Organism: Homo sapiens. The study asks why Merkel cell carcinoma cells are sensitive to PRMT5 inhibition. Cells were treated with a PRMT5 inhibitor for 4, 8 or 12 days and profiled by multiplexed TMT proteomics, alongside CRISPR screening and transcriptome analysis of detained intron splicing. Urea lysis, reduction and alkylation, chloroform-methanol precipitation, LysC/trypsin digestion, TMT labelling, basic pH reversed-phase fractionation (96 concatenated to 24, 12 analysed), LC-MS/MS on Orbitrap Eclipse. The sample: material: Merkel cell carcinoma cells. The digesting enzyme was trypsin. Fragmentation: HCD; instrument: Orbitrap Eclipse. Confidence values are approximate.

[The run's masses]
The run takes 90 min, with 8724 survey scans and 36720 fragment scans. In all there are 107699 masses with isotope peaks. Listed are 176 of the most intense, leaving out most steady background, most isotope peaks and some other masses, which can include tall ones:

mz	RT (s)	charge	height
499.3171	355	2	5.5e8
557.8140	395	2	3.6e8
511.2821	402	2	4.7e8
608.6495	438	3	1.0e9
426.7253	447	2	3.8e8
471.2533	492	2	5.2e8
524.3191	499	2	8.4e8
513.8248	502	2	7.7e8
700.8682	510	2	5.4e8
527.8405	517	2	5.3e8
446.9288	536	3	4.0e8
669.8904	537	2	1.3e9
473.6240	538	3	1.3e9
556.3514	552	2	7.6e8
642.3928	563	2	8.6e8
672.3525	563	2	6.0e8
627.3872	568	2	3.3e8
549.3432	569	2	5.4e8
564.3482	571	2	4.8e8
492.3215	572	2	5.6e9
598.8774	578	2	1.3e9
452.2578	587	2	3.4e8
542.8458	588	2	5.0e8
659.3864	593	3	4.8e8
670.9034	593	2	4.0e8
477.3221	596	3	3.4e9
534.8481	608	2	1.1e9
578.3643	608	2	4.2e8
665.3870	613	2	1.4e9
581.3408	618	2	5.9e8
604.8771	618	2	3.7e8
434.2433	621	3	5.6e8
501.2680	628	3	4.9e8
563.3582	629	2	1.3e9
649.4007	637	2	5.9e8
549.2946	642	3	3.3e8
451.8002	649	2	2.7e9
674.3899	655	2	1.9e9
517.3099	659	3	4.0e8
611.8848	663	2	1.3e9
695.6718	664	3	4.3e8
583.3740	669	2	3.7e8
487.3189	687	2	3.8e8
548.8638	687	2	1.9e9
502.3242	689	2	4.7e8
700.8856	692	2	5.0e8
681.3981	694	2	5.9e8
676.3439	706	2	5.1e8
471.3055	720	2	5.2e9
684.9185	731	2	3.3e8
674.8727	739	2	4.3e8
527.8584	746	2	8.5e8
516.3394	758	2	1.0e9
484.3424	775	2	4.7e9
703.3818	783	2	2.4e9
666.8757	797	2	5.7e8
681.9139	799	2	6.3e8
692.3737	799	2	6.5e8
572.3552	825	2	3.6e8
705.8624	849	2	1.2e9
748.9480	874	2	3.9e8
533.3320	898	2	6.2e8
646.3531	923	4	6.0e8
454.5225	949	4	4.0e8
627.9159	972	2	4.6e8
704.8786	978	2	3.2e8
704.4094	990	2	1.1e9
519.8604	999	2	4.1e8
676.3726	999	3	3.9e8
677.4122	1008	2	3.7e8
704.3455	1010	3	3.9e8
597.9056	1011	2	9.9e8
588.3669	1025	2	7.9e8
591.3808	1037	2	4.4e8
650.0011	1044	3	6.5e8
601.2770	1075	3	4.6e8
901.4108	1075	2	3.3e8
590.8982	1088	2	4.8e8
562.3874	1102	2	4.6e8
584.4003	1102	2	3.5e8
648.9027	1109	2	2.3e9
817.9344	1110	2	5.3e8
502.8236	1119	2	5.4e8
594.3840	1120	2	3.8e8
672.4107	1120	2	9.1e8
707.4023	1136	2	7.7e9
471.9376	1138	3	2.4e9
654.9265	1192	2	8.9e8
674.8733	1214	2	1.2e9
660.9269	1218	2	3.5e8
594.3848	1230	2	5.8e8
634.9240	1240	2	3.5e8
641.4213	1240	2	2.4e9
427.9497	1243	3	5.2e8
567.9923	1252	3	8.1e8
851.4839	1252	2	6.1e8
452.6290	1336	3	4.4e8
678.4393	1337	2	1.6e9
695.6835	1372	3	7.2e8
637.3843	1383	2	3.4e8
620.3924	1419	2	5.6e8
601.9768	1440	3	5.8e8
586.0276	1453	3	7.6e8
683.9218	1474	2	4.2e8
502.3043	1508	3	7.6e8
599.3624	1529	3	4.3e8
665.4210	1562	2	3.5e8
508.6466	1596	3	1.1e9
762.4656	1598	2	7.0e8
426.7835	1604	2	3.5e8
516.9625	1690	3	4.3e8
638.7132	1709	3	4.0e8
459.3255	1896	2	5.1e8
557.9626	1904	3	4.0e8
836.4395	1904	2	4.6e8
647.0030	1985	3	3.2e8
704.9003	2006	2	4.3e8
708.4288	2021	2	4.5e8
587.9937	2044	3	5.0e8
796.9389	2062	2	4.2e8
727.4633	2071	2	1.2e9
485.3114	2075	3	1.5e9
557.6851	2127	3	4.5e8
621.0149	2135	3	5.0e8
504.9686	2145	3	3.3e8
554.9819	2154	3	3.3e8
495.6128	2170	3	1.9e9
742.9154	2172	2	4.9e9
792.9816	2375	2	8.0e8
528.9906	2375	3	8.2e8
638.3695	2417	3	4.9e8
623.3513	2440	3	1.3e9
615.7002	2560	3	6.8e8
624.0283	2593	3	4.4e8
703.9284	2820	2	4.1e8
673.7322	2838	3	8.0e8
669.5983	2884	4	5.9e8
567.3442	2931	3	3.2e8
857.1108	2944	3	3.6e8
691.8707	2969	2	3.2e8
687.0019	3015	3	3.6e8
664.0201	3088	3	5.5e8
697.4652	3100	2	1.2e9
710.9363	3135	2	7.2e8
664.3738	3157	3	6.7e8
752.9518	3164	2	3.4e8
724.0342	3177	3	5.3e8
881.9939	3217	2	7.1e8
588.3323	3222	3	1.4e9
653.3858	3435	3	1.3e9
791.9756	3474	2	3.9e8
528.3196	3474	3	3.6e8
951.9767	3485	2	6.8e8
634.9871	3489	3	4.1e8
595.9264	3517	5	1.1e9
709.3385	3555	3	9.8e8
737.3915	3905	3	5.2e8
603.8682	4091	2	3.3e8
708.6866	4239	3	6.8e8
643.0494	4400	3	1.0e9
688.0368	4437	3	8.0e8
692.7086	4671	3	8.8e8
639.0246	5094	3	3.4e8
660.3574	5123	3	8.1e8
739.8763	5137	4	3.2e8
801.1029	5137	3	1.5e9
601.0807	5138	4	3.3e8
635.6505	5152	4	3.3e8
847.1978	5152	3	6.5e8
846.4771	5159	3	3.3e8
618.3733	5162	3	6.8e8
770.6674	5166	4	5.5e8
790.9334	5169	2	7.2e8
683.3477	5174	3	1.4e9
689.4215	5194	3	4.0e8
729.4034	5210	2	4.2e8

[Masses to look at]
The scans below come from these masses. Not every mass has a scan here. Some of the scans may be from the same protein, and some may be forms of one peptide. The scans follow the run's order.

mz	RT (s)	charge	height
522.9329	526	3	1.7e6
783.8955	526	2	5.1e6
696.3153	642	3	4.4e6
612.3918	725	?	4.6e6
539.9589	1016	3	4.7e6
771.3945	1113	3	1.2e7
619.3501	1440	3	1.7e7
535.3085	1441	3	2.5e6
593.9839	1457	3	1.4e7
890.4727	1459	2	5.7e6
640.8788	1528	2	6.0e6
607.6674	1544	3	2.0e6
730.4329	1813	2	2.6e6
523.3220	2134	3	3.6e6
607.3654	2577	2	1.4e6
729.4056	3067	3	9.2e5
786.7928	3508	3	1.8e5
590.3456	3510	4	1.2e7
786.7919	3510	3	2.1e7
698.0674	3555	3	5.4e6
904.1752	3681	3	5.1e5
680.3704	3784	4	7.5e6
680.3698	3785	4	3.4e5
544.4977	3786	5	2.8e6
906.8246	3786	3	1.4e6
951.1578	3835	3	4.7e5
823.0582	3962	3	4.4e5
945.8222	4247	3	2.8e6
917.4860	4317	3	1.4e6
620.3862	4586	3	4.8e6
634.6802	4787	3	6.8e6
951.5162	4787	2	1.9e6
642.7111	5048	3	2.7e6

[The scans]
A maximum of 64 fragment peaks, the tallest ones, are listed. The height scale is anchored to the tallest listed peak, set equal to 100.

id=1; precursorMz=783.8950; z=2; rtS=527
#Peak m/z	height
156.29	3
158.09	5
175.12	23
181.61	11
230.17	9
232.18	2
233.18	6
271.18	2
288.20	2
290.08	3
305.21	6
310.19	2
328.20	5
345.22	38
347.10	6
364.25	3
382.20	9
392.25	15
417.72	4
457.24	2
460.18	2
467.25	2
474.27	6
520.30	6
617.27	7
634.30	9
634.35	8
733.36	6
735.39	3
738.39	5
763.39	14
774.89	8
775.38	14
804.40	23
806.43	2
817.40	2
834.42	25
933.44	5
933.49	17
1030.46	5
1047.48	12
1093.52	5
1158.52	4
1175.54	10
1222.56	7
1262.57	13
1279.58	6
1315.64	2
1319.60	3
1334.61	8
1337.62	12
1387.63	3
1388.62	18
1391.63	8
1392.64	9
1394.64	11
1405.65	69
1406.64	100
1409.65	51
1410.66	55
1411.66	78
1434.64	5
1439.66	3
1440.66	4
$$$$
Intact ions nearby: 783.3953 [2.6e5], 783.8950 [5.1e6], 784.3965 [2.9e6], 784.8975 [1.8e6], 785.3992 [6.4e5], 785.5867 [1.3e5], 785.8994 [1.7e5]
Matched peaks: 175.12 -> y1; 288.20 -> y2; 345.22 -> y3; 474.27 -> y4; 634.30 -> y5; 733.36 -> y6; 804.40 -> y7; 933.44 -> y8; 1047.48 -> y9; 1175.54 -> y10; 392.25 -> b1; 520.30 -> b2; 634.35 -> b3; 763.39 -> b4; 834.42 -> b5; 933.49 -> b6; 1093.52 -> b7; 1222.56 -> b8; 1279.58 -> b9; 158.09 -> y1-NH3; 271.18 -> y2-NH3; 328.20 -> y3-NH3; 457.24 -> y4-NH3; 617.27 -> y5-NH3; 1030.46 -> y9-NH3; 1158.52 -> y10-NH3; 817.40 -> b5-NH3; 364.25 -> a1; 735.39 -> a4; 806.43 -> a5; 774.89 -> precursor-H2O++; 775.38 -> precursor-NH3++; 347.10 -> int(C[Carbamidomethyl]EG); 460.18 -> int(EAVC[Carbamidomethyl]); 305.21 -> intact tag
Plausible peptides:
#1 [TMTpro]-SQNEAVC[Carbamidomethyl]EGLR (confidence 99%)

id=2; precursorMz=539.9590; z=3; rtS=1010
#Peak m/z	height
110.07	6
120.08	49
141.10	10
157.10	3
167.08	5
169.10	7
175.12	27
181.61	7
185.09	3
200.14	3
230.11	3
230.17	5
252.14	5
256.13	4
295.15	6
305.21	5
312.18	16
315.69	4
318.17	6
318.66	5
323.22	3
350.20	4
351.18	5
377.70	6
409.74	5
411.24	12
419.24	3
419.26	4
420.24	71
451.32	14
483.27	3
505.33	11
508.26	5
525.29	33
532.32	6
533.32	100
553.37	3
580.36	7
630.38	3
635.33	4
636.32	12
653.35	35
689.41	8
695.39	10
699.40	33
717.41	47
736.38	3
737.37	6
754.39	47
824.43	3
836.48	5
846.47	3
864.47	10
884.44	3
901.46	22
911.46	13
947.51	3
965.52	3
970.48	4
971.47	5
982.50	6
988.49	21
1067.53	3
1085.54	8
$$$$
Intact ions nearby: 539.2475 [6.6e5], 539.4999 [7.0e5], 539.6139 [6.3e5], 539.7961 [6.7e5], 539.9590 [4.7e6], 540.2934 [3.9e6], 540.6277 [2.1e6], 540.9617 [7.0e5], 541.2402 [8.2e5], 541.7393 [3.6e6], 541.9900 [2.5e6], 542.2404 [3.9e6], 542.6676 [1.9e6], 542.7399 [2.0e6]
Matched peaks: 175.12 -> y1; 312.18 -> y2; 411.24 -> y3; 525.29 -> y4; 653.35 -> y5; 754.39 -> y6; 377.70 -> y6++; 901.46 -> y7; 988.49 -> y8; 1085.54 -> y9; 420.24 -> b1; 533.32 -> b2; 630.38 -> b3; 717.41 -> b4; 864.47 -> b5; 965.52 -> b6; 295.15 -> y2-NH3; 508.26 -> y4-NH3; 636.32 -> y5-NH3; 318.66 -> y5-NH3++; 736.38 -> y6-H2O; 737.37 -> y6-NH3; 884.44 -> y7-NH3; 970.48 -> y8-H2O; 971.47 -> y8-NH3; 1067.53 -> y9-H2O; 699.40 -> b4-H2O; 846.47 -> b5-H2O; 947.51 -> b6-H2O; 505.33 -> a2; 689.41 -> a4; 836.48 -> a5; 157.10 -> int(PS-CO); 167.08 -> int(PS-H2O); 185.09 -> int(PS); 230.11 -> int(TQ); 351.18 -> int(NVH); 110.07 -> H immonium; 120.08 -> F immonium; 305.21 -> intact tag
Plausible peptides:
#1 [TMTpro]-DLPSFTQNVHR (confidence 99%)

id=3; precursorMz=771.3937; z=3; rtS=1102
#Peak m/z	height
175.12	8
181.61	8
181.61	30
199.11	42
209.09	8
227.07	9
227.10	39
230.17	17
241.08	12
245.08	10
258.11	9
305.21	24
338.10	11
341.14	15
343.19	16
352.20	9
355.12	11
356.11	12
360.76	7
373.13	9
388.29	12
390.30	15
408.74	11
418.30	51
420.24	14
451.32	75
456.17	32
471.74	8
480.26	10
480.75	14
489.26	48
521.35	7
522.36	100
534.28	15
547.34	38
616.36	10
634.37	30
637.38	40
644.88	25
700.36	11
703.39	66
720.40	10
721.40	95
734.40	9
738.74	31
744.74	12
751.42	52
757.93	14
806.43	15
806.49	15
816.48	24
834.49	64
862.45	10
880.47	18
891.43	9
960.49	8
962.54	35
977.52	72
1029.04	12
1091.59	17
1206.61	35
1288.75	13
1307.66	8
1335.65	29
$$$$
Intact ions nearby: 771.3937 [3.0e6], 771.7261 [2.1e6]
Matched peaks: 451.32 -> y1; 522.36 -> y2; 637.38 -> y3; 751.42 -> y4; 880.47 -> y5; 977.52 -> y6; 489.26 -> y6++; 418.30 -> b1; 547.34 -> b2; 634.37 -> b3; 721.40 -> b4; 834.49 -> b5; 962.54 -> b6; 1091.59 -> b7; 1206.61 -> b8; 1335.65 -> b9; 734.40 -> y4-NH3; 862.45 -> y5-H2O; 960.49 -> y6-NH3; 480.26 -> y6-H2O++; 480.75 -> y6-NH3++; 616.36 -> b3-H2O; 703.39 -> b4-H2O; 816.48 -> b5-H2O; 390.30 -> a1; 806.49 -> a5; 1307.66 -> a9; 199.11 -> int(EP-CO); 209.09 -> int(EP-H2O); 227.07 -> int(ED-H2O); 227.10 -> int(EP); 245.08 -> int(ED); 258.11 -> int(QE); 341.14 -> int(PEN); 355.12 -> int(QED-H2O); 373.13 -> int(QED); 456.17 -> int(PEND); 305.21 -> intact tag
Plausible peptides:
#1 [TMTpro]-IESSLQEDEPENDAK[TMTpro] (confidence 99%)

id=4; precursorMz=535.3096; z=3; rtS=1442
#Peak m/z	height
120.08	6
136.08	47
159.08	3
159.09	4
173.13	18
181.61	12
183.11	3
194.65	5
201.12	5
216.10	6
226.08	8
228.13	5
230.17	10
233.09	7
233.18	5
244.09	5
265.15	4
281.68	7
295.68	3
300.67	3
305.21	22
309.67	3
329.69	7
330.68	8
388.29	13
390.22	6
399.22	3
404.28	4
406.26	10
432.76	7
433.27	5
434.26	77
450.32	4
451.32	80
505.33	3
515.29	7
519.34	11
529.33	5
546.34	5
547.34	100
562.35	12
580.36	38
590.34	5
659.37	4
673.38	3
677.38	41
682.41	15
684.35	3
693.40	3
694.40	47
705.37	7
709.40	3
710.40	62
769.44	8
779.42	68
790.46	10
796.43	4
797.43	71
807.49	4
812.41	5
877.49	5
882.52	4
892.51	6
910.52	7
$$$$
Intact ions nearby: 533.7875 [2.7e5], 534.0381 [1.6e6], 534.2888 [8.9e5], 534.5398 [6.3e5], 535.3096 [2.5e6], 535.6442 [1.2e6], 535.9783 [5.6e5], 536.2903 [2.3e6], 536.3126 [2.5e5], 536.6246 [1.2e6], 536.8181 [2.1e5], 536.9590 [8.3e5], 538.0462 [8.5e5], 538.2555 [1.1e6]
Matched peaks: 451.32 -> y1; 580.36 -> y2; 694.40 -> y3; 807.49 -> y4; 434.26 -> b1; 547.34 -> b2; 710.40 -> b3; 797.43 -> b4; 910.52 -> b5; 562.35 -> y2-H2O; 281.68 -> y2-H2O++; 677.38 -> y3-NH3; 790.46 -> y4-NH3; 877.49 -> y5-NH3; 529.33 -> b2-H2O; 779.42 -> b4-H2O; 892.51 -> b5-H2O; 406.26 -> a1; 519.34 -> a2; 682.41 -> a3; 769.44 -> a4; 882.52 -> a5; 173.13 -> int(SL-CO); 183.11 -> int(SL-H2O); 201.12 -> int(SL); 216.10 -> int(NE-CO); 226.08 -> int(NE-H2O); 228.13 -> int(LN); 244.09 -> int(NE); 136.08 -> Y immonium; 305.21 -> intact tag
Plausible peptides:
#1 [TMTpro]-ELYSLNEK[TMTpro] (confidence 99%)

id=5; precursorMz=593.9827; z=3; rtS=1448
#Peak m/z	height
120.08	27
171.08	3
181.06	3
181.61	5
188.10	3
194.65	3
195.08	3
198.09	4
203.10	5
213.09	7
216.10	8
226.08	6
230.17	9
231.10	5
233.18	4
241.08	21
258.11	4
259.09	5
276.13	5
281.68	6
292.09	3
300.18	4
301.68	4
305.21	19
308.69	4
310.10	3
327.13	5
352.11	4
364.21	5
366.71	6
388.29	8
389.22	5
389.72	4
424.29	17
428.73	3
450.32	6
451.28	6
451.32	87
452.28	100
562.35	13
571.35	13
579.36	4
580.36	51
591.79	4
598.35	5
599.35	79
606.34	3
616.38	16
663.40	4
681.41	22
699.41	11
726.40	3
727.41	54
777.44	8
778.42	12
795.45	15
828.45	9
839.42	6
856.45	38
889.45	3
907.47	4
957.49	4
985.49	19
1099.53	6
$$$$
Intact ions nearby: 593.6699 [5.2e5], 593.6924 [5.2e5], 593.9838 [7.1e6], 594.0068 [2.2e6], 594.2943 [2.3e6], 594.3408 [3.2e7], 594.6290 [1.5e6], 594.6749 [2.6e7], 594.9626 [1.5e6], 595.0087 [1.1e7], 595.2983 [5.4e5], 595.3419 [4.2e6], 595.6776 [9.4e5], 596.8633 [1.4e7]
Matched peaks: 451.32 -> y1; 580.36 -> y2; 681.41 -> y3; 795.45 -> y4; 452.28 -> b1; 599.35 -> b2; 727.41 -> b3; 856.45 -> b4; 985.49 -> b5; 1099.53 -> b6; 562.35 -> y2-H2O; 281.68 -> y2-H2O++; 663.40 -> y3-H2O; 777.44 -> y4-H2O; 778.42 -> y4-NH3; 389.22 -> y4-H2O++; 389.72 -> y4-NH3++; 907.47 -> y5-NH3; 839.42 -> b4-NH3; 424.29 -> a1; 571.35 -> a2; 699.41 -> a3; 828.45 -> a4; 957.49 -> a5; 188.10 -> int(NT-CO); 198.09 -> int(NT-H2O); 203.10 -> int(TE-CO); 213.09 -> int(TE-H2O); 216.10 -> int(NT); 231.10 -> int(TE); 241.08 -> int(EE-H2O); 258.11 -> int(QE); 259.09 -> int(EE); 276.13 -> int(FQ); 120.08 -> F immonium; 305.21 -> intact tag
Plausible peptides:
#1 [TMTpro]-FFQEENTEK[TMTpro] (confidence 99%)

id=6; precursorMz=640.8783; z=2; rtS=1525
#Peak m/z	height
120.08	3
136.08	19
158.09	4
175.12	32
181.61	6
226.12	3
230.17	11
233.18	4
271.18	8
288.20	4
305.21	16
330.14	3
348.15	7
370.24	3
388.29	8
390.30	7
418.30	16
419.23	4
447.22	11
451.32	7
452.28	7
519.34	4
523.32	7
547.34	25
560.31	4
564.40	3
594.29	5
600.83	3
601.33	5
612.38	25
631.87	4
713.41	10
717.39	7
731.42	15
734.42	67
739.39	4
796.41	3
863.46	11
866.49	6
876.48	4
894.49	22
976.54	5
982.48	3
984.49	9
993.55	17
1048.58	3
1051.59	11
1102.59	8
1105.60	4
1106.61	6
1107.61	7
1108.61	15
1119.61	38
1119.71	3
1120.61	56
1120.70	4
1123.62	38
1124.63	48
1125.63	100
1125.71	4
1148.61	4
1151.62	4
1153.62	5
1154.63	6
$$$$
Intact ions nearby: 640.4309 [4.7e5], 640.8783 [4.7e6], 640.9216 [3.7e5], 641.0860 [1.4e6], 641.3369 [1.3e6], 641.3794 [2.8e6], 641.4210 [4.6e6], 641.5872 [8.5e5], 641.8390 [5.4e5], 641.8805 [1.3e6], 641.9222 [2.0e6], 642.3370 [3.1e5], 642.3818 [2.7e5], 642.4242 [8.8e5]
Matched peaks: 175.12 -> y1; 288.20 -> y2; 734.42 -> y6; 863.46 -> y7; 418.30 -> b1; 547.34 -> b2; 731.42 -> b4; 894.49 -> b5; 993.55 -> b6; 158.09 -> y1-NH3; 271.18 -> y2-NH3; 370.24 -> y3-NH3; 717.39 -> y6-NH3; 713.41 -> b4-H2O; 876.48 -> b5-H2O; 390.30 -> a1; 519.34 -> a2; 866.49 -> a5; 631.87 -> precursor-H2O++; 330.14 -> int(PSY-H2O); 348.15 -> int(PSY); 447.22 -> int(PSYV); 560.31 -> int(PSYVI); 136.08 -> Y immonium; 305.21 -> intact tag
Plausible peptides:
#1 [TMTpro]-LEPSYVIR (confidence 90%)
#2 [TMTpro]-LEPSYVLR (confidence 10%)
Mass alone cannot separate the I and L versions.

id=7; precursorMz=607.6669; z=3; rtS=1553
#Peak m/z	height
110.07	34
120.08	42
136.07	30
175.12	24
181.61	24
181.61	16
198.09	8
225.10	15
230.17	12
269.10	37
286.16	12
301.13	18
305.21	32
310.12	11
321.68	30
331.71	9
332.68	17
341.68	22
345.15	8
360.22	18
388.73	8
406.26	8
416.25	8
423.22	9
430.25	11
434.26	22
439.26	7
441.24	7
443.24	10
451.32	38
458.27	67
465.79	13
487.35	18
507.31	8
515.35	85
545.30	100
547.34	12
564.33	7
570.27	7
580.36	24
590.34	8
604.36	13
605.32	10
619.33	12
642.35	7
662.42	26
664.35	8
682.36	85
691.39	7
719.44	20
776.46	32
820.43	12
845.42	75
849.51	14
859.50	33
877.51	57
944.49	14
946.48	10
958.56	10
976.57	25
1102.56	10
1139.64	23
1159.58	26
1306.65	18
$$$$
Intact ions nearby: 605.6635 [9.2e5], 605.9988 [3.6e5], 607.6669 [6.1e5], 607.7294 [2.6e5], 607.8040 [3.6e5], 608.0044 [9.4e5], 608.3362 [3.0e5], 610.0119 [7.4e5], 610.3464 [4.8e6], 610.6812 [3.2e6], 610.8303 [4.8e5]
Matched peaks: 175.12 -> y1; 458.27 -> y4; 545.30 -> y5; 682.36 -> y6; 341.68 -> y6++; 845.42 -> y7; 423.22 -> y7++; 944.49 -> y8; 1102.56 -> y10; 1159.58 -> y11; 1306.65 -> y12; 515.35 -> b2; 662.42 -> b3; 719.44 -> b4; 776.46 -> b5; 877.51 -> b6; 976.57 -> b7; 1139.64 -> b8; 441.24 -> y4-NH3; 664.35 -> y6-H2O; 332.68 -> y6-H2O++; 859.50 -> b6-H2O; 958.56 -> b7-H2O; 487.35 -> a2; 849.51 -> a6; 225.10 -> int(HS); 301.13 -> int(YH); 110.07 -> H immonium; 120.08 -> F immonium; 136.07 -> Y immonium; 305.21 -> intact tag
Plausible peptides:
#1 [TMTpro]-PIFGGTVYHSPVSR (confidence 99%)

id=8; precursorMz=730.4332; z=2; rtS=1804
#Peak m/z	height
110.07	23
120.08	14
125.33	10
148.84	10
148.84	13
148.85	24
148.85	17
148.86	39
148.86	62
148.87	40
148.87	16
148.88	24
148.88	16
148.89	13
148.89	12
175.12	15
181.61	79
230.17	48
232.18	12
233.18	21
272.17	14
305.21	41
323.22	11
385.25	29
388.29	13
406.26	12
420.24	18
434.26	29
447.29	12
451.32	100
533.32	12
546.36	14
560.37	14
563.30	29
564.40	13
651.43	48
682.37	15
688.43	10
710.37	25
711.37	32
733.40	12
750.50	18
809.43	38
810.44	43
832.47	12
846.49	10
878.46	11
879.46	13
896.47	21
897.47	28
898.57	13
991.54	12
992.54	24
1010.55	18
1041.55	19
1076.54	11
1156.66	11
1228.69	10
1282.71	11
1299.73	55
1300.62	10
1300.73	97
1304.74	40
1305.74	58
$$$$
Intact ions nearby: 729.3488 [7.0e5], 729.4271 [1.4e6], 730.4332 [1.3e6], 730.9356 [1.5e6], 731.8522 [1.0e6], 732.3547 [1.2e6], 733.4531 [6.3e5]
Matched peaks: 451.32 -> y1; 564.40 -> y2; 651.43 -> y3; 750.50 -> y4; 434.26 -> b1; 563.30 -> b2; 710.37 -> b3; 809.43 -> b4; 896.47 -> b5; 878.46 -> b5-H2O; 991.54 -> b6-H2O; 406.26 -> a1; 682.37 -> a3; 120.08 -> F immonium; 305.21 -> intact tag
Plausible peptides:
#1 [TMTpro]-EEFVSIK[TMTpro] (confidence 99%)

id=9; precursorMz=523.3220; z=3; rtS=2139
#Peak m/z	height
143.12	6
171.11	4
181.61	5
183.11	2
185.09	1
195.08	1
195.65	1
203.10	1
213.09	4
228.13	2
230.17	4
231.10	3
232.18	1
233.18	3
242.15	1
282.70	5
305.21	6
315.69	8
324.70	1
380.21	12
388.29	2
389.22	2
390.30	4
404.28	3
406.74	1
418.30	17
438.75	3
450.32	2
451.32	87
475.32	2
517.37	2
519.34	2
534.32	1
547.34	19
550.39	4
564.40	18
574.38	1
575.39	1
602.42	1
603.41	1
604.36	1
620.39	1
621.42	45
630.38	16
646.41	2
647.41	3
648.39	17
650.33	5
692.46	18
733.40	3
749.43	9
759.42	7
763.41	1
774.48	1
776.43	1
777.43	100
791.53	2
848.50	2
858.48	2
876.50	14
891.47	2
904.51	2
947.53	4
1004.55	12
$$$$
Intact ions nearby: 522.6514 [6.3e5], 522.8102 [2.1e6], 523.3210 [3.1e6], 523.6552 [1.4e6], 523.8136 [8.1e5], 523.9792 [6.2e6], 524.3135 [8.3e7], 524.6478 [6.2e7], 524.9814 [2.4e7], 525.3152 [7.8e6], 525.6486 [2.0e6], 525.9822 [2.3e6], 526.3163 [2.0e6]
Matched peaks: 451.32 -> y1; 564.40 -> y2; 282.70 -> y2++; 621.42 -> y3; 692.46 -> y4; 791.53 -> y5; 418.30 -> b1; 547.34 -> b2; 648.39 -> b3; 777.43 -> b4; 876.50 -> b5; 947.53 -> b6; 1004.55 -> b7; 603.41 -> y3-H2O; 630.38 -> b3-H2O; 759.42 -> b4-H2O; 858.48 -> b5-H2O; 390.30 -> a1; 519.34 -> a2; 620.39 -> a3; 749.43 -> a4; 848.50 -> a5; 143.12 -> int(VA-CO); 171.11 -> int(VA); 203.10 -> int(ET-CO); 213.09 -> int(ET-H2O); 228.13 -> int(VAG); 231.10 -> int(ET); 242.15 -> int(AGL); 305.21 -> intact tag
Plausible peptides:
#1 [TMTpro]-IETEVAGLK[TMTpro] (confidence 99%)

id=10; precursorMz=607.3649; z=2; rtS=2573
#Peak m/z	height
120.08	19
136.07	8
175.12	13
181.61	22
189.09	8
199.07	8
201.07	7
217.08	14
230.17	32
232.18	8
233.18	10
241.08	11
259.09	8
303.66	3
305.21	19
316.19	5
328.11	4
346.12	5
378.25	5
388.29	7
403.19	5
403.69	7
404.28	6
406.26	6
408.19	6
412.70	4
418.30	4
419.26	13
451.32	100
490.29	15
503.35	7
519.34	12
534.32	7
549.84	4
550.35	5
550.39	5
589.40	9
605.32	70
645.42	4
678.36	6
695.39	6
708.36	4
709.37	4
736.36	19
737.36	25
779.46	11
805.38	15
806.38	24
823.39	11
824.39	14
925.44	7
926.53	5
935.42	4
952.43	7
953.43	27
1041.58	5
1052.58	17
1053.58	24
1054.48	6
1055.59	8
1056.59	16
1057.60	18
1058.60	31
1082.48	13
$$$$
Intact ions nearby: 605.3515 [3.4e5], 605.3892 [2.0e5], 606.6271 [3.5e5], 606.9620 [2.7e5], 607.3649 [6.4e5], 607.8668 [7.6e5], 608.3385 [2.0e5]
Matched peaks: 175.12 -> y1; 695.39 -> y5; 406.26 -> b1; 519.34 -> b2; 779.46 -> b4; 926.53 -> b5; 678.36 -> y5-NH3; 120.08 -> F immonium; 136.07 -> Y immonium; 305.21 -> intact tag
Plausible peptides:
#1 [TMTpro]-TLPYFIR (confidence 90%)

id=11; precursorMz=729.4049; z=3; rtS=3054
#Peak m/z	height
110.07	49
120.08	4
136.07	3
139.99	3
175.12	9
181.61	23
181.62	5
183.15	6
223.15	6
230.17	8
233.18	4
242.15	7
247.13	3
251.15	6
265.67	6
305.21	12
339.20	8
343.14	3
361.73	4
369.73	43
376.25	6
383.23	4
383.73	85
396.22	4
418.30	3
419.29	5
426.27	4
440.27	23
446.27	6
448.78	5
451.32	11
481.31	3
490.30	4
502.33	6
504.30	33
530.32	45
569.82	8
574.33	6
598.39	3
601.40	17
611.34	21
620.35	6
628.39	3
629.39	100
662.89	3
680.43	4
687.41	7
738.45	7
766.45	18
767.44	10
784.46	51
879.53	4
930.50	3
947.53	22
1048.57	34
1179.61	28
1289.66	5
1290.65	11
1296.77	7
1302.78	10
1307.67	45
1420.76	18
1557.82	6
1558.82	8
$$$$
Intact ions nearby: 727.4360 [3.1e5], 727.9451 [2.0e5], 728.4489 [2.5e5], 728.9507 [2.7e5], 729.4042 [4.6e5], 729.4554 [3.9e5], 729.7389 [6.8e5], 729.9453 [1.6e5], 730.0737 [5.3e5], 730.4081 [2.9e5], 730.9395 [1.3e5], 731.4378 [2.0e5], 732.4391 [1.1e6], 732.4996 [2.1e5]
Matched peaks: 175.12 -> y1; 446.27 -> y4; 574.33 -> y5; 687.41 -> y6; 784.46 -> y7; 947.53 -> y8; 1048.57 -> y9; 1179.61 -> y10; 1307.67 -> y11; 1420.76 -> y12; 1557.82 -> y13; 530.32 -> b2; 629.39 -> b3; 766.45 -> b4; 383.73 -> b4++; 879.53 -> b5; 440.27 -> b5++; 504.30 -> b6++; 569.82 -> b7++; 620.35 -> b8++; 767.44 -> y7-NH3; 930.50 -> y8-NH3; 1289.66 -> y11-H2O; 1290.65 -> y11-NH3; 611.34 -> b8-H2O++; 502.33 -> a2; 601.40 -> a3; 738.45 -> a4; 223.15 -> int(HI-CO); 242.15 -> int(IQ); 251.15 -> int(HI); 339.20 -> int(PLQ); 396.22 -> int(PLQG); 110.07 -> H immonium; 136.07 -> Y immonium; 305.21 -> intact tag; 1558.82 -> y13 M+1
Plausible peptides:
#1 [TMTpro]-PQVHIQMTYPLQGLTR (confidence 99%)

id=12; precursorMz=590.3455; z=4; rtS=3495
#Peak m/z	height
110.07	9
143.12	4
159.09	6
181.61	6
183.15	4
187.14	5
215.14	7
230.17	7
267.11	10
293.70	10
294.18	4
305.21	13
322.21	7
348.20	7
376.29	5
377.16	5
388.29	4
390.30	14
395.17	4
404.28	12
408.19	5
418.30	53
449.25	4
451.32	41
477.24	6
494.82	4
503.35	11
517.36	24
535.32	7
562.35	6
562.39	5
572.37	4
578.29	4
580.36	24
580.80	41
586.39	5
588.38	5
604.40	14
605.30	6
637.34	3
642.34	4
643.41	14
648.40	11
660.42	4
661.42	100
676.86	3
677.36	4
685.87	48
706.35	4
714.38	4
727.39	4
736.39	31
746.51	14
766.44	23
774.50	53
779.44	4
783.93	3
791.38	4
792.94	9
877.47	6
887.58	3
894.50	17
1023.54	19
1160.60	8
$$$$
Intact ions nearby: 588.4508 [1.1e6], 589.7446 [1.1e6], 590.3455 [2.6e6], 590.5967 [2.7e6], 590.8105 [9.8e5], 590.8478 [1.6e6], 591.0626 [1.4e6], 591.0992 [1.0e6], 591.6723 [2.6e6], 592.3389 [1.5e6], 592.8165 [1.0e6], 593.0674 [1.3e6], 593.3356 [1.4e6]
Matched peaks: 451.32 -> y1; 580.36 -> y2; 766.44 -> y3; 894.50 -> y4; 1023.54 -> y5; 1160.60 -> y6; 580.80 -> y6++; 637.34 -> y7++; 685.87 -> y8++; 736.39 -> y9++; 792.94 -> y10++; 418.30 -> b1; 517.36 -> b2; 604.40 -> b3; 661.42 -> b4; 774.50 -> b5; 887.58 -> b6; 562.35 -> y2-H2O; 877.47 -> y4-NH3; 676.86 -> y8-H2O++; 677.36 -> y8-NH3++; 727.39 -> y9-H2O++; 783.93 -> y10-H2O++; 586.39 -> b3-H2O; 643.41 -> b4-H2O; 390.30 -> a1; 746.51 -> a5; 187.14 -> int(IT-CO); 215.14 -> int(IT); 267.11 -> int(HE); 348.20 -> int(PIH); 377.16 -> int(HEQ-H2O); 395.17 -> int(HEQ); 449.25 -> int(TPIH); 477.24 -> int(PIHE); 605.30 -> int(PIHEQ); 791.38 -> int(PIHEQW); 110.07 -> H immonium; 159.09 -> W immonium; 305.21 -> intact tag
Plausible peptides:
#1 [TMTpro]-IVSGIITPIHEQWEK[TMTpro] (confidence 99%)

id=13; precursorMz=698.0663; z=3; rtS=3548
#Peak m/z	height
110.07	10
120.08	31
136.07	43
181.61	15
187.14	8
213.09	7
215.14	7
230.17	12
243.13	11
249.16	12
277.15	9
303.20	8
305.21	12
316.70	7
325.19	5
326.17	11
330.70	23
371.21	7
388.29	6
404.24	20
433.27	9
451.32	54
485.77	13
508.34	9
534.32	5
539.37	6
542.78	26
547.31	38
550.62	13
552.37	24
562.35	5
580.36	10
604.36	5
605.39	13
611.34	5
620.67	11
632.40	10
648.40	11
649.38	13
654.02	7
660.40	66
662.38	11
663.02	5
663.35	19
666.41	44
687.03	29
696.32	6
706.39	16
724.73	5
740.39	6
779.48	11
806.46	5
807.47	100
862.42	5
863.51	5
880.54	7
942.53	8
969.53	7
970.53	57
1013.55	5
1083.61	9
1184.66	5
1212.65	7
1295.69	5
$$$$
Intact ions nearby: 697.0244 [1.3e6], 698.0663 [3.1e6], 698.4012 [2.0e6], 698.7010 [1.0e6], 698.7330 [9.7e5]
Matched peaks: 451.32 -> y1; 552.37 -> y2; 666.41 -> y3; 880.54 -> y5; 433.27 -> b1; 547.31 -> b2; 660.40 -> b3; 807.47 -> b4; 970.53 -> b5; 1083.61 -> b6; 1212.65 -> b7; 648.40 -> y3-H2O; 649.38 -> y3-NH3; 325.19 -> y3-NH3++; 863.51 -> y5-NH3; 1295.69 -> b8-H2O; 632.40 -> a3; 942.53 -> a5; 1184.66 -> a7; 187.14 -> int(TL-CO); 215.14 -> int(TL); 243.13 -> int(LE); 249.16 -> int(YL-CO); 277.15 -> int(YL); 120.08 -> F immonium; 136.07 -> Y immonium; 305.21 -> intact tag
Plausible peptides:
#1 [TMTpro]-QNLFYLETLNTK[TMTpro] (confidence 99%)

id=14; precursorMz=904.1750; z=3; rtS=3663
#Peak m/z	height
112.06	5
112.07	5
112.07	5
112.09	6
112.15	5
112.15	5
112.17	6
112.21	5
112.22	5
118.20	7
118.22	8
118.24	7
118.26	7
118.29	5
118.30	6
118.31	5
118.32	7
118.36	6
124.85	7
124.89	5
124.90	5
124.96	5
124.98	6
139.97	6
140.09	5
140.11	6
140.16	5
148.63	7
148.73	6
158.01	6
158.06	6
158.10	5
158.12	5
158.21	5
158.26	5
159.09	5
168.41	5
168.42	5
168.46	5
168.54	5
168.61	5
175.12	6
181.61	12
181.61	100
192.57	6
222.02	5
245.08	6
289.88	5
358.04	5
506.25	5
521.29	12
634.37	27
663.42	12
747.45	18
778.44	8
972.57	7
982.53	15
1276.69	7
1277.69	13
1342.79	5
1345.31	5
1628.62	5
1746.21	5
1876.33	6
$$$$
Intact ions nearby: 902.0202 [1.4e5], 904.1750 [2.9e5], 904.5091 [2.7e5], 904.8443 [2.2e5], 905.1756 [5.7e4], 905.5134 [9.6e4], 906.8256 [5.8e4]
Matched peaks: 175.12 -> y1; 663.42 -> y5; 778.44 -> y6; 982.53 -> y14++; 521.29 -> b2; 634.37 -> b3; 747.45 -> b4; 972.57 -> b7; 159.09 -> W immonium
Plausible peptides:
#1 [TMTpro]-SELLPAGWNNNK[TMTpro]DLYVLR (confidence 90%)

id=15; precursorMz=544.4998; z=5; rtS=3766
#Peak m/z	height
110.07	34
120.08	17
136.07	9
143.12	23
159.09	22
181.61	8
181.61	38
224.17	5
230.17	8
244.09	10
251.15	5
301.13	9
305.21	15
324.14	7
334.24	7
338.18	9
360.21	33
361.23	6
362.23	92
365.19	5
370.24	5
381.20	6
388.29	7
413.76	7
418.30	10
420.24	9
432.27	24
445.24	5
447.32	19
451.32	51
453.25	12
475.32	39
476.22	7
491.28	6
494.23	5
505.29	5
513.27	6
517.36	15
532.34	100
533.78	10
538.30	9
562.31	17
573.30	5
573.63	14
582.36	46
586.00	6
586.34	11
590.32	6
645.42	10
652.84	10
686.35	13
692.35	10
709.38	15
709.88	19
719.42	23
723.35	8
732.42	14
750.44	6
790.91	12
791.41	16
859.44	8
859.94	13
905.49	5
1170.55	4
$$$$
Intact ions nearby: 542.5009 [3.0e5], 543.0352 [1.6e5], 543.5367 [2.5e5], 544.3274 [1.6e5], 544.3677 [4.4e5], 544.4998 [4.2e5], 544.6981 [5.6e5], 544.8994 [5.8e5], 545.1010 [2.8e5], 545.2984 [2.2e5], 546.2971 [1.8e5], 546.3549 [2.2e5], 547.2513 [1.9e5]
Matched peaks: 451.32 -> y1; 582.36 -> y2; 719.42 -> y3; 360.21 -> y3++; 905.49 -> y4; 453.25 -> y4++; 538.30 -> y6++; 652.84 -> y8++; 709.38 -> y9++; 790.91 -> y10++; 859.44 -> y11++; 573.30 -> y11+++; 362.23 -> b1; 475.32 -> b2; 532.34 -> b3; 645.42 -> b4; 334.24 -> a1; 447.32 -> a2; 244.09 -> int(EN); 251.15 -> int(IH); 301.13 -> int(HY); 324.14 -> int(WH); 365.19 -> int(NIH); 494.23 -> int(ENIH); 110.07 -> H immonium; 136.07 -> Y immonium; 159.09 -> W immonium; 305.21 -> intact tag; 709.88 -> y9++ M+1; 791.41 -> y10++ M+1; 859.94 -> y11++ M+1
Plausible peptides:
#1 [TMTpro]-GIGIENIHYLNDGLWHMK[TMTpro] (confidence 99%)

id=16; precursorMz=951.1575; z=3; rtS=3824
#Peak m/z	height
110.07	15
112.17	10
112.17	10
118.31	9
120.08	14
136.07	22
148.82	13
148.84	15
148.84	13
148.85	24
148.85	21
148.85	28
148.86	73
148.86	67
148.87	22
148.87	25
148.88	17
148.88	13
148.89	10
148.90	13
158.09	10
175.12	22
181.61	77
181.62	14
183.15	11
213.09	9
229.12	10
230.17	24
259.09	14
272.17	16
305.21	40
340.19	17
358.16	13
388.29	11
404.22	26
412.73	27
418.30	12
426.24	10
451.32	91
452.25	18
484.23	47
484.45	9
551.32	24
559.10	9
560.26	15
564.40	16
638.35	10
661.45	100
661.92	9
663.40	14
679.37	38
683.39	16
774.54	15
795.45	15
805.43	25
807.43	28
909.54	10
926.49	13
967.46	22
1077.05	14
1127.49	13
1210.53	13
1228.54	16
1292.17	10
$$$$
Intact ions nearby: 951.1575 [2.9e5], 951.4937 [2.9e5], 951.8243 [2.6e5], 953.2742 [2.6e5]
Matched peaks: 451.32 -> y1; 564.40 -> y2; 661.45 -> y3; 774.54 -> y4; 452.25 -> b1; 551.32 -> b2; 679.37 -> b3; 807.43 -> b4; 967.46 -> b5; 1127.49 -> b6; 1228.54 -> b7; 1210.53 -> b7-H2O; 358.16 -> int(VEE); 136.07 -> Y immonium; 305.21 -> intact tag
Plausible peptides:
#1 [TMTpro]-M[Oxidation]VQQC[Carbamidomethyl]C[Carbamidomethyl]TYVEEITDLPIK[TMTpro] (confidence 99%)

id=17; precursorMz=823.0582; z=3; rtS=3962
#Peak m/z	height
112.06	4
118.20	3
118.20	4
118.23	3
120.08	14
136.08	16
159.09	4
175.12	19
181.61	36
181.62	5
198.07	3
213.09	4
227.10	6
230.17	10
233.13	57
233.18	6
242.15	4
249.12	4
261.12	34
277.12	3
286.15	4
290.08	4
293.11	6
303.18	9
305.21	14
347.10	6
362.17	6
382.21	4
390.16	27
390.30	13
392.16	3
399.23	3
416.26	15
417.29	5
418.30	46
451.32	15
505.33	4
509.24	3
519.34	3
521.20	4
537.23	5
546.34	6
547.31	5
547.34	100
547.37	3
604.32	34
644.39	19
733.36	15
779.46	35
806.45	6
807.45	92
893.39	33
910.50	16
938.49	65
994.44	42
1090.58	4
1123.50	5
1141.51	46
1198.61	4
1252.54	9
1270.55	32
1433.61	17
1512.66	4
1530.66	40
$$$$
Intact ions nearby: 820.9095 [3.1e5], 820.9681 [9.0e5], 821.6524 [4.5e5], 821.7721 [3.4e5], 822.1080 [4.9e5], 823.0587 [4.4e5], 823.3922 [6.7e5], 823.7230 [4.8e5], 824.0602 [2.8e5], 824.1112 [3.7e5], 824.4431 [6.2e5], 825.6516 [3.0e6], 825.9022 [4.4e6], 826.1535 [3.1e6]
Matched peaks: none
Plausible peptides: no reliable match
Seems to contain ions of: [TMTpro]-IEPYMPYEFTC[Carbamidomethyl]EGMLQR (3+), giving 175.12 -> y1; 303.18 -> y2; 416.26 -> y3; 547.31 -> y4; 547.34 -> b2; 604.32 -> y5; 644.39 -> b3; 733.36 -> y6; 807.45 -> b4; 893.39 -> y7; 938.49 -> b5; 994.44 -> y8; 1141.51 -> y9; 1270.55 -> y10; 1433.61 -> y11; 1530.66 -> y12

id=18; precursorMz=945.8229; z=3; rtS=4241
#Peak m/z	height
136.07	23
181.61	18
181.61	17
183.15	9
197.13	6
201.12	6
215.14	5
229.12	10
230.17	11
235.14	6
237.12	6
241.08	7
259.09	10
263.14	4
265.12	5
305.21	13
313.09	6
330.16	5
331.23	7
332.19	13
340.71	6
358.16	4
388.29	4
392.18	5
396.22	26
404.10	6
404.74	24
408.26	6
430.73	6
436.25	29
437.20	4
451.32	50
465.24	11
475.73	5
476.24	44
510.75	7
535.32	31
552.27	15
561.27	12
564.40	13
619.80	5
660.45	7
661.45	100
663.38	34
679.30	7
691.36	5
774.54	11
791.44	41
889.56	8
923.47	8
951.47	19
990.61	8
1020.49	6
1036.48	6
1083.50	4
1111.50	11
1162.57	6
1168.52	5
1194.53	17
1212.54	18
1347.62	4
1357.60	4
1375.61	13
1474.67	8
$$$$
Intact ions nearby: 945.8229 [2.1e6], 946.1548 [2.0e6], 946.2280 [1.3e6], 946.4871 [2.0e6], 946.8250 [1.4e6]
Compared with scan 16, this peptide measures about 16.00 Da lighter. Recurring here: that scan's y1, y2, y3 and y4. Moved by the same mass: scan 16's b1 to 436.25, b2 to 535.32, b3 to 663.38, b4 to 791.44, b5 to 951.47.
Matched peaks: 451.32 -> y1; 564.40 -> y2; 661.45 -> y3; 331.23 -> y3++; 774.54 -> y4; 889.56 -> y5; 990.61 -> y6; 436.25 -> b1; 535.32 -> b2; 663.38 -> b3; 791.44 -> b4; 951.47 -> b5; 1111.50 -> b6; 1212.54 -> b7; 1375.61 -> b8; 1474.67 -> b9; 1194.53 -> b7-H2O; 1357.60 -> b8-H2O; 408.26 -> a1; 923.47 -> a5; 1083.50 -> a6; 1347.62 -> a8; 197.13 -> int(IT-H2O); 201.12 -> int(VE-CO); 215.14 -> int(IT); 229.12 -> int(VE); 235.14 -> int(YV-CO); 237.12 -> int(TY-CO); 241.08 -> int(EE-H2O); 259.09 -> int(EE); 263.14 -> int(YV); 265.12 -> int(TY); 330.16 -> int(ITD); 358.16 -> int(VEE); 392.18 -> int(YVE); 136.07 -> Y immonium; 305.21 -> intact tag
Plausible peptides:
#1 [TMTpro]-MVQQC[Carbamidomethyl]C[Carbamidomethyl]TYVEEITDLPIK[TMTpro] (confidence 99%)

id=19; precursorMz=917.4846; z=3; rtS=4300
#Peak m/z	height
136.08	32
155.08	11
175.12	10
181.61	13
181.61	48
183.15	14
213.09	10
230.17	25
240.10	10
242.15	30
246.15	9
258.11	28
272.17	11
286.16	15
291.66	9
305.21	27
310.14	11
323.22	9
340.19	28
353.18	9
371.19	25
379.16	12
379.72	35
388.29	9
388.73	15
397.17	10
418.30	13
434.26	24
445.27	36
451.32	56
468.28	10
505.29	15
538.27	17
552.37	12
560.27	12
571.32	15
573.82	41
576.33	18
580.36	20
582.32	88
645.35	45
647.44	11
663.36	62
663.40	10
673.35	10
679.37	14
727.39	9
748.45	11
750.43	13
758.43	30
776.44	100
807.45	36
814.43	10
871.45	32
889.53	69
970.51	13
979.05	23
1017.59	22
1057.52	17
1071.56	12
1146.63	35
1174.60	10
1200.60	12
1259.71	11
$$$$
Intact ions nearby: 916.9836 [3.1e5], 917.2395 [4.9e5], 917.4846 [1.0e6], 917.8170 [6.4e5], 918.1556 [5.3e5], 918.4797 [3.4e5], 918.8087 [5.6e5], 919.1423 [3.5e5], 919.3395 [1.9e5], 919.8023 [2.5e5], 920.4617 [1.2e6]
Matched peaks: 451.32 -> y1; 580.36 -> y2; 727.39 -> y3; 814.43 -> y4; 871.45 -> y5; 434.26 -> b1; 505.29 -> b2; 576.33 -> b3; 663.36 -> b4; 776.44 -> b5; 889.53 -> b6; 1017.59 -> b7; 1146.63 -> b8; 1259.71 -> b9; 663.40 -> y3-CH4SO; 750.43 -> y4-CH4SO; 807.45 -> y5-CH4SO; 970.51 -> y6-CH4SO; 1071.56 -> y7-CH4SO; 1200.60 -> y8-CH4SO; 645.35 -> b4-H2O; 758.43 -> b5-H2O; 748.45 -> a5; 240.10 -> int(QE-H2O); 242.15 -> int(LQ); 258.11 -> int(QE); 353.18 -> int(LQE-H2O); 371.19 -> int(LQE); 136.08 -> Y immonium; 305.21 -> intact tag
Plausible peptides:
#1 [TMTpro]-EAASILQELQVETYGSM[Oxidation]EK[TMTpro] (confidence 99%)

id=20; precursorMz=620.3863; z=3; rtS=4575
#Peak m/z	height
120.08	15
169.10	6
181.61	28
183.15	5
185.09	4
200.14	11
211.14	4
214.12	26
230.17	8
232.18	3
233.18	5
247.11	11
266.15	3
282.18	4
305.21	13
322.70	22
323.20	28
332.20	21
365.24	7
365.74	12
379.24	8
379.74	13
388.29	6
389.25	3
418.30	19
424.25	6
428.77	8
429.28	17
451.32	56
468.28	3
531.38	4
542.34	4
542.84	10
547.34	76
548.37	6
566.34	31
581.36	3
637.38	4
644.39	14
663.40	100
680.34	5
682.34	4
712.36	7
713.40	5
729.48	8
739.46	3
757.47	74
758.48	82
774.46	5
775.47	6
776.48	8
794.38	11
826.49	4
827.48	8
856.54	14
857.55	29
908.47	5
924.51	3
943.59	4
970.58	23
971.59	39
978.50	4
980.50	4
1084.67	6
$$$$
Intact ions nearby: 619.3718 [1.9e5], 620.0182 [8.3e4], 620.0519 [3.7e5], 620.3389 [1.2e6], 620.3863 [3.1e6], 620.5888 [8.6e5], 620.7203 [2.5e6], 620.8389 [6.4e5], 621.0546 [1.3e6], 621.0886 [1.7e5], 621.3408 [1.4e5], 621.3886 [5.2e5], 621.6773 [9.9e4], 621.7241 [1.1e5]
Matched peaks: 451.32 -> y1; 566.34 -> y2; 663.40 -> y3; 332.20 -> y3++; 776.48 -> y4; 418.30 -> b1; 547.34 -> b2; 644.39 -> b3; 757.47 -> b4; 856.54 -> b5; 970.58 -> b6; 323.20 -> y3-H2O++; 758.48 -> y4-H2O; 379.74 -> y4-H2O++; 1084.67 -> y7-H2O; 542.84 -> y7-H2O++; 739.46 -> b4-H2O; 729.48 -> a4; 183.15 -> int(PI-CO); 211.14 -> int(PI); 214.12 -> int(VN); 424.25 -> int(PIVN); 305.21 -> intact tag
Plausible peptides:
#1 [TMTpro]-LEPIVNLLPDK[TMTpro] (confidence 99%)

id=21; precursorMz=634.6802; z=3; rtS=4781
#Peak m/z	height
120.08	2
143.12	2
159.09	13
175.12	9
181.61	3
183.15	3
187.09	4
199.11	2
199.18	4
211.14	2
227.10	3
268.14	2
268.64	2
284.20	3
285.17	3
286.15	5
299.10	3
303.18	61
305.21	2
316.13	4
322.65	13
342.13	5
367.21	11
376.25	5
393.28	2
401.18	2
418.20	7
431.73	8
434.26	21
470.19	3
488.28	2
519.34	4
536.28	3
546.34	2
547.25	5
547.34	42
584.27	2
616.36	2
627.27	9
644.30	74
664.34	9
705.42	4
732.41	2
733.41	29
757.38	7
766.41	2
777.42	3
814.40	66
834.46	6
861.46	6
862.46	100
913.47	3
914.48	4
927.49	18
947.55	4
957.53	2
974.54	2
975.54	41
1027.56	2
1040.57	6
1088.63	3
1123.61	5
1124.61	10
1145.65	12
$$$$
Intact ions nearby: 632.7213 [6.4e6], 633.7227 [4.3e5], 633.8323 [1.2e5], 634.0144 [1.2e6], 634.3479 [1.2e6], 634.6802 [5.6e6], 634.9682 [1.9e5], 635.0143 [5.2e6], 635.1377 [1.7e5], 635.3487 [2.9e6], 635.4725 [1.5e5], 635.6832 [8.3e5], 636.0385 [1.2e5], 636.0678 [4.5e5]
Matched peaks: 175.12 -> y1; 303.18 -> y2; 418.20 -> y3; 547.25 -> y4; 644.30 -> y5; 322.65 -> y5++; 757.38 -> y6; 814.40 -> y7; 927.49 -> y8; 1040.57 -> y9; 434.26 -> b1; 547.34 -> b2; 733.41 -> b3; 862.46 -> b4; 975.54 -> b5; 1088.63 -> b6; 1145.65 -> b7; 285.17 -> y2-H2O; 286.15 -> y2-NH3; 401.18 -> y3-NH3; 627.27 -> y5-NH3; 957.53 -> b5-H2O; 519.34 -> a2; 705.42 -> a3; 834.46 -> a4; 947.55 -> a5; 183.15 -> int(IP-CO); 199.11 -> int(PE-CO); 211.14 -> int(IP); 227.10 -> int(PE); 284.20 -> int(LIG); 316.13 -> int(WE); 342.13 -> int(PED); 470.19 -> int(PEDQ); 159.09 -> W immonium; 305.21 -> intact tag
Plausible peptides:
#1 [TMTpro]-EIWELIGIPEDQR (confidence 99%)
Probably co-isolated: [TMTpro]-AC[Carbamidomethyl]QLPLFSYIVER (3+), giving 536.28 -> b2; 664.34 -> b3; 766.41 -> y6; 777.42 -> b4; 913.47 -> y7; 1123.61 -> y9

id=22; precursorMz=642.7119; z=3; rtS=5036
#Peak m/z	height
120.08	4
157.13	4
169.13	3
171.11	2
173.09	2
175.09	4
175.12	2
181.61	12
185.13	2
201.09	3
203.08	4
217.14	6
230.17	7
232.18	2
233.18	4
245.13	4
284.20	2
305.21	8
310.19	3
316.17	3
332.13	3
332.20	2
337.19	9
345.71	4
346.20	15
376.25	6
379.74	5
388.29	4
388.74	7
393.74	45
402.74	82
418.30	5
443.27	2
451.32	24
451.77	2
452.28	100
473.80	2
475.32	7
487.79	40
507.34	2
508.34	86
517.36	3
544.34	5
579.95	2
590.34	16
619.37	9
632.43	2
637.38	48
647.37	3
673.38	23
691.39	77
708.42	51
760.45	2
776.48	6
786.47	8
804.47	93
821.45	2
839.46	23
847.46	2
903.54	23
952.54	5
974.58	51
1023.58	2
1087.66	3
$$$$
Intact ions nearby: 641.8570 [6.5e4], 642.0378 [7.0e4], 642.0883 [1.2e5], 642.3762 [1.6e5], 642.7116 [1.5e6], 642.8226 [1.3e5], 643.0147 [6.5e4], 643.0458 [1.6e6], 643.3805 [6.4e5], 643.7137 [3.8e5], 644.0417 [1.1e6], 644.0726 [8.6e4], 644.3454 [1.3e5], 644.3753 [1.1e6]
Matched peaks: 451.32 -> y1; 508.34 -> y2; 637.38 -> y3; 708.42 -> y4; 839.46 -> y5; 952.54 -> y6; 1023.58 -> y7; 376.25 -> b1; 475.32 -> b2; 590.34 -> b3; 691.39 -> b4; 804.47 -> b5; 903.54 -> b6; 974.58 -> b7; 1087.66 -> b8; 619.37 -> y3-H2O; 310.19 -> y3-H2O++; 345.71 -> y4-H2O++; 346.20 -> y4-NH3++; 821.45 -> y5-H2O; 673.38 -> b4-H2O; 786.47 -> b5-H2O; 776.48 -> a5; 157.13 -> int(AI-CO); 171.11 -> int(VA); 173.09 -> int(AE-CO); 175.09 -> int(MA-CO); 185.13 -> int(AI); 201.09 -> int(AE); 203.08 -> int(MA); 217.14 -> int(IM-CO); 245.13 -> int(IM); 284.20 -> int(IVA); 316.17 -> int(AIM); 332.13 -> int(MAE); 305.21 -> intact tag
Plausible peptides:
#1 [TMTpro]-AVDTIVAIMAEGK[TMTpro] (confidence 99%)

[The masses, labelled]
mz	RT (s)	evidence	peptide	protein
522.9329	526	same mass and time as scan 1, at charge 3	[TMTpro]-SQNEAVC[Carbamidomethyl]EGLR	PRC1
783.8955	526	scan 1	[TMTpro]-SQNEAVC[Carbamidomethyl]EGLR	PRC1
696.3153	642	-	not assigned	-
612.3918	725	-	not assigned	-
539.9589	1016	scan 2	[TMTpro]-DLPSFTQNVHR	XPO6
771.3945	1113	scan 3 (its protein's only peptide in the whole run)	[TMTpro]-IESSLQEDEPENDAK[TMTpro]	TIMMDC1 (rests on one peptide)
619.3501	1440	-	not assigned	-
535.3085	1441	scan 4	[TMTpro]-ELYSLNEK[TMTpro]	MCUR1
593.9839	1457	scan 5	[TMTpro]-FFQEENTEK[TMTpro]	PSMD12
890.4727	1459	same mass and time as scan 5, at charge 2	[TMTpro]-FFQEENTEK[TMTpro]	PSMD12
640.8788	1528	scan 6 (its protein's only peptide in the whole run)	[TMTpro]-LEPSYVIR	VPS11 (or a close relative) (rests on one peptide)
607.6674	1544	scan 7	[TMTpro]-PIFGGTVYHSPVSR	PRC1
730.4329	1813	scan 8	[TMTpro]-EEFVSIK[TMTpro]	PRC1
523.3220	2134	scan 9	[TMTpro]-IETEVAGLK[TMTpro]	MCUR1
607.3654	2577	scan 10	[TMTpro]-TLPYFIR	XPO6
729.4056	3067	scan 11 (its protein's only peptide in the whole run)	[TMTpro]-PQVHIQMTYPLQGLTR	CADM1 (rests on one peptide)
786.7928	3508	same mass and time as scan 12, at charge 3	[TMTpro]-IVSGIITPIHEQWEK[TMTpro]	PSMF1
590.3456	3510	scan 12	[TMTpro]-IVSGIITPIHEQWEK[TMTpro]	PSMF1
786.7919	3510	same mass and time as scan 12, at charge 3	[TMTpro]-IVSGIITPIHEQWEK[TMTpro]	PSMF1
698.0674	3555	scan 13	[TMTpro]-QNLFYLETLNTK[TMTpro]	XPO6
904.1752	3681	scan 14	[TMTpro]-SELLPAGWNNNK[TMTpro]DLYVLR	PSMF1
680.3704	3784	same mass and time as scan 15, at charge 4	[TMTpro]-GIGIENIHYLNDGLWHMK[TMTpro]	MCTS1 (or a close relative)
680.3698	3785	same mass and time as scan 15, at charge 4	[TMTpro]-GIGIENIHYLNDGLWHMK[TMTpro]	MCTS1 (or a close relative)
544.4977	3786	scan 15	[TMTpro]-GIGIENIHYLNDGLWHMK[TMTpro]	MCTS1 (or a close relative)
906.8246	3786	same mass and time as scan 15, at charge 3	[TMTpro]-GIGIENIHYLNDGLWHMK[TMTpro]	MCTS1 (or a close relative)
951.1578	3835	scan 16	[TMTpro]-M[Oxidation]VQQC[Carbamidomethyl]C[Carbamidomethyl]TYVEEITDLPIK[TMTpro]	PSMD12
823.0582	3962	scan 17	not assigned	-
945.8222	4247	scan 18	[TMTpro]-MVQQC[Carbamidomethyl]C[Carbamidomethyl]TYVEEITDLPIK[TMTpro]	PSMD12
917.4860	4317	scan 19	[TMTpro]-EAASILQELQVETYGSM[Oxidation]EK[TMTpro]	PSMD12
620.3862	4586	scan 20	[TMTpro]-LEPIVNLLPDK[TMTpro]	RMC1
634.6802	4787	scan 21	[TMTpro]-EIWELIGIPEDQR	PRC1
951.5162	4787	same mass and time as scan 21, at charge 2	[TMTpro]-EIWELIGIPEDQR	PRC1
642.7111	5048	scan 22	[TMTpro]-AVDTIVAIMAEGK[TMTpro]	MCTS1

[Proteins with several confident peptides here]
- Scans 1, 7, 8 and 21: 4 peptides of Protein regulator of cytokinesis 1 (PRC1, O43663). These scans cover residues 24-36, 172-178, 230-240 and 504-517 of its 620 residues.
- Scans 2, 10 and 13: 3 peptides of Exportin-6 (XPO6, Q96QU8). These scans cover residues 101-107, 998-1009 and 1093-1103 of its 1125 residues.
- Scans 4 and 9: 2 peptides of Mitochondrial calcium uniporter regulator 1 (MCUR1, Q96AQ8). These scans cover residues 284-291 and 318-326 of its 359 residues.
- Scans 5, 16, 18 and 19: 3 peptides of 26S proteasome non-ATPase regulatory subunit 12 (PSMD12, O00232). These scans cover residues 104-121, 161-179 and 213-221 of its 456 residues.
- Scans 12 and 14: 2 peptides of Proteasome inhibitor PI31 subunit (PSMF1, Q92530). These scans cover residues 51-68 and 134-148 of its 271 residues.
- Scans 15 and 22: 2 peptides of Malignant T-cell-amplified sequence 1 (MCTS1, Q9ULC4). These scans cover residues 127-139 and 161-178 of its 181 residues. 1 of the peptides could also come from a close relative.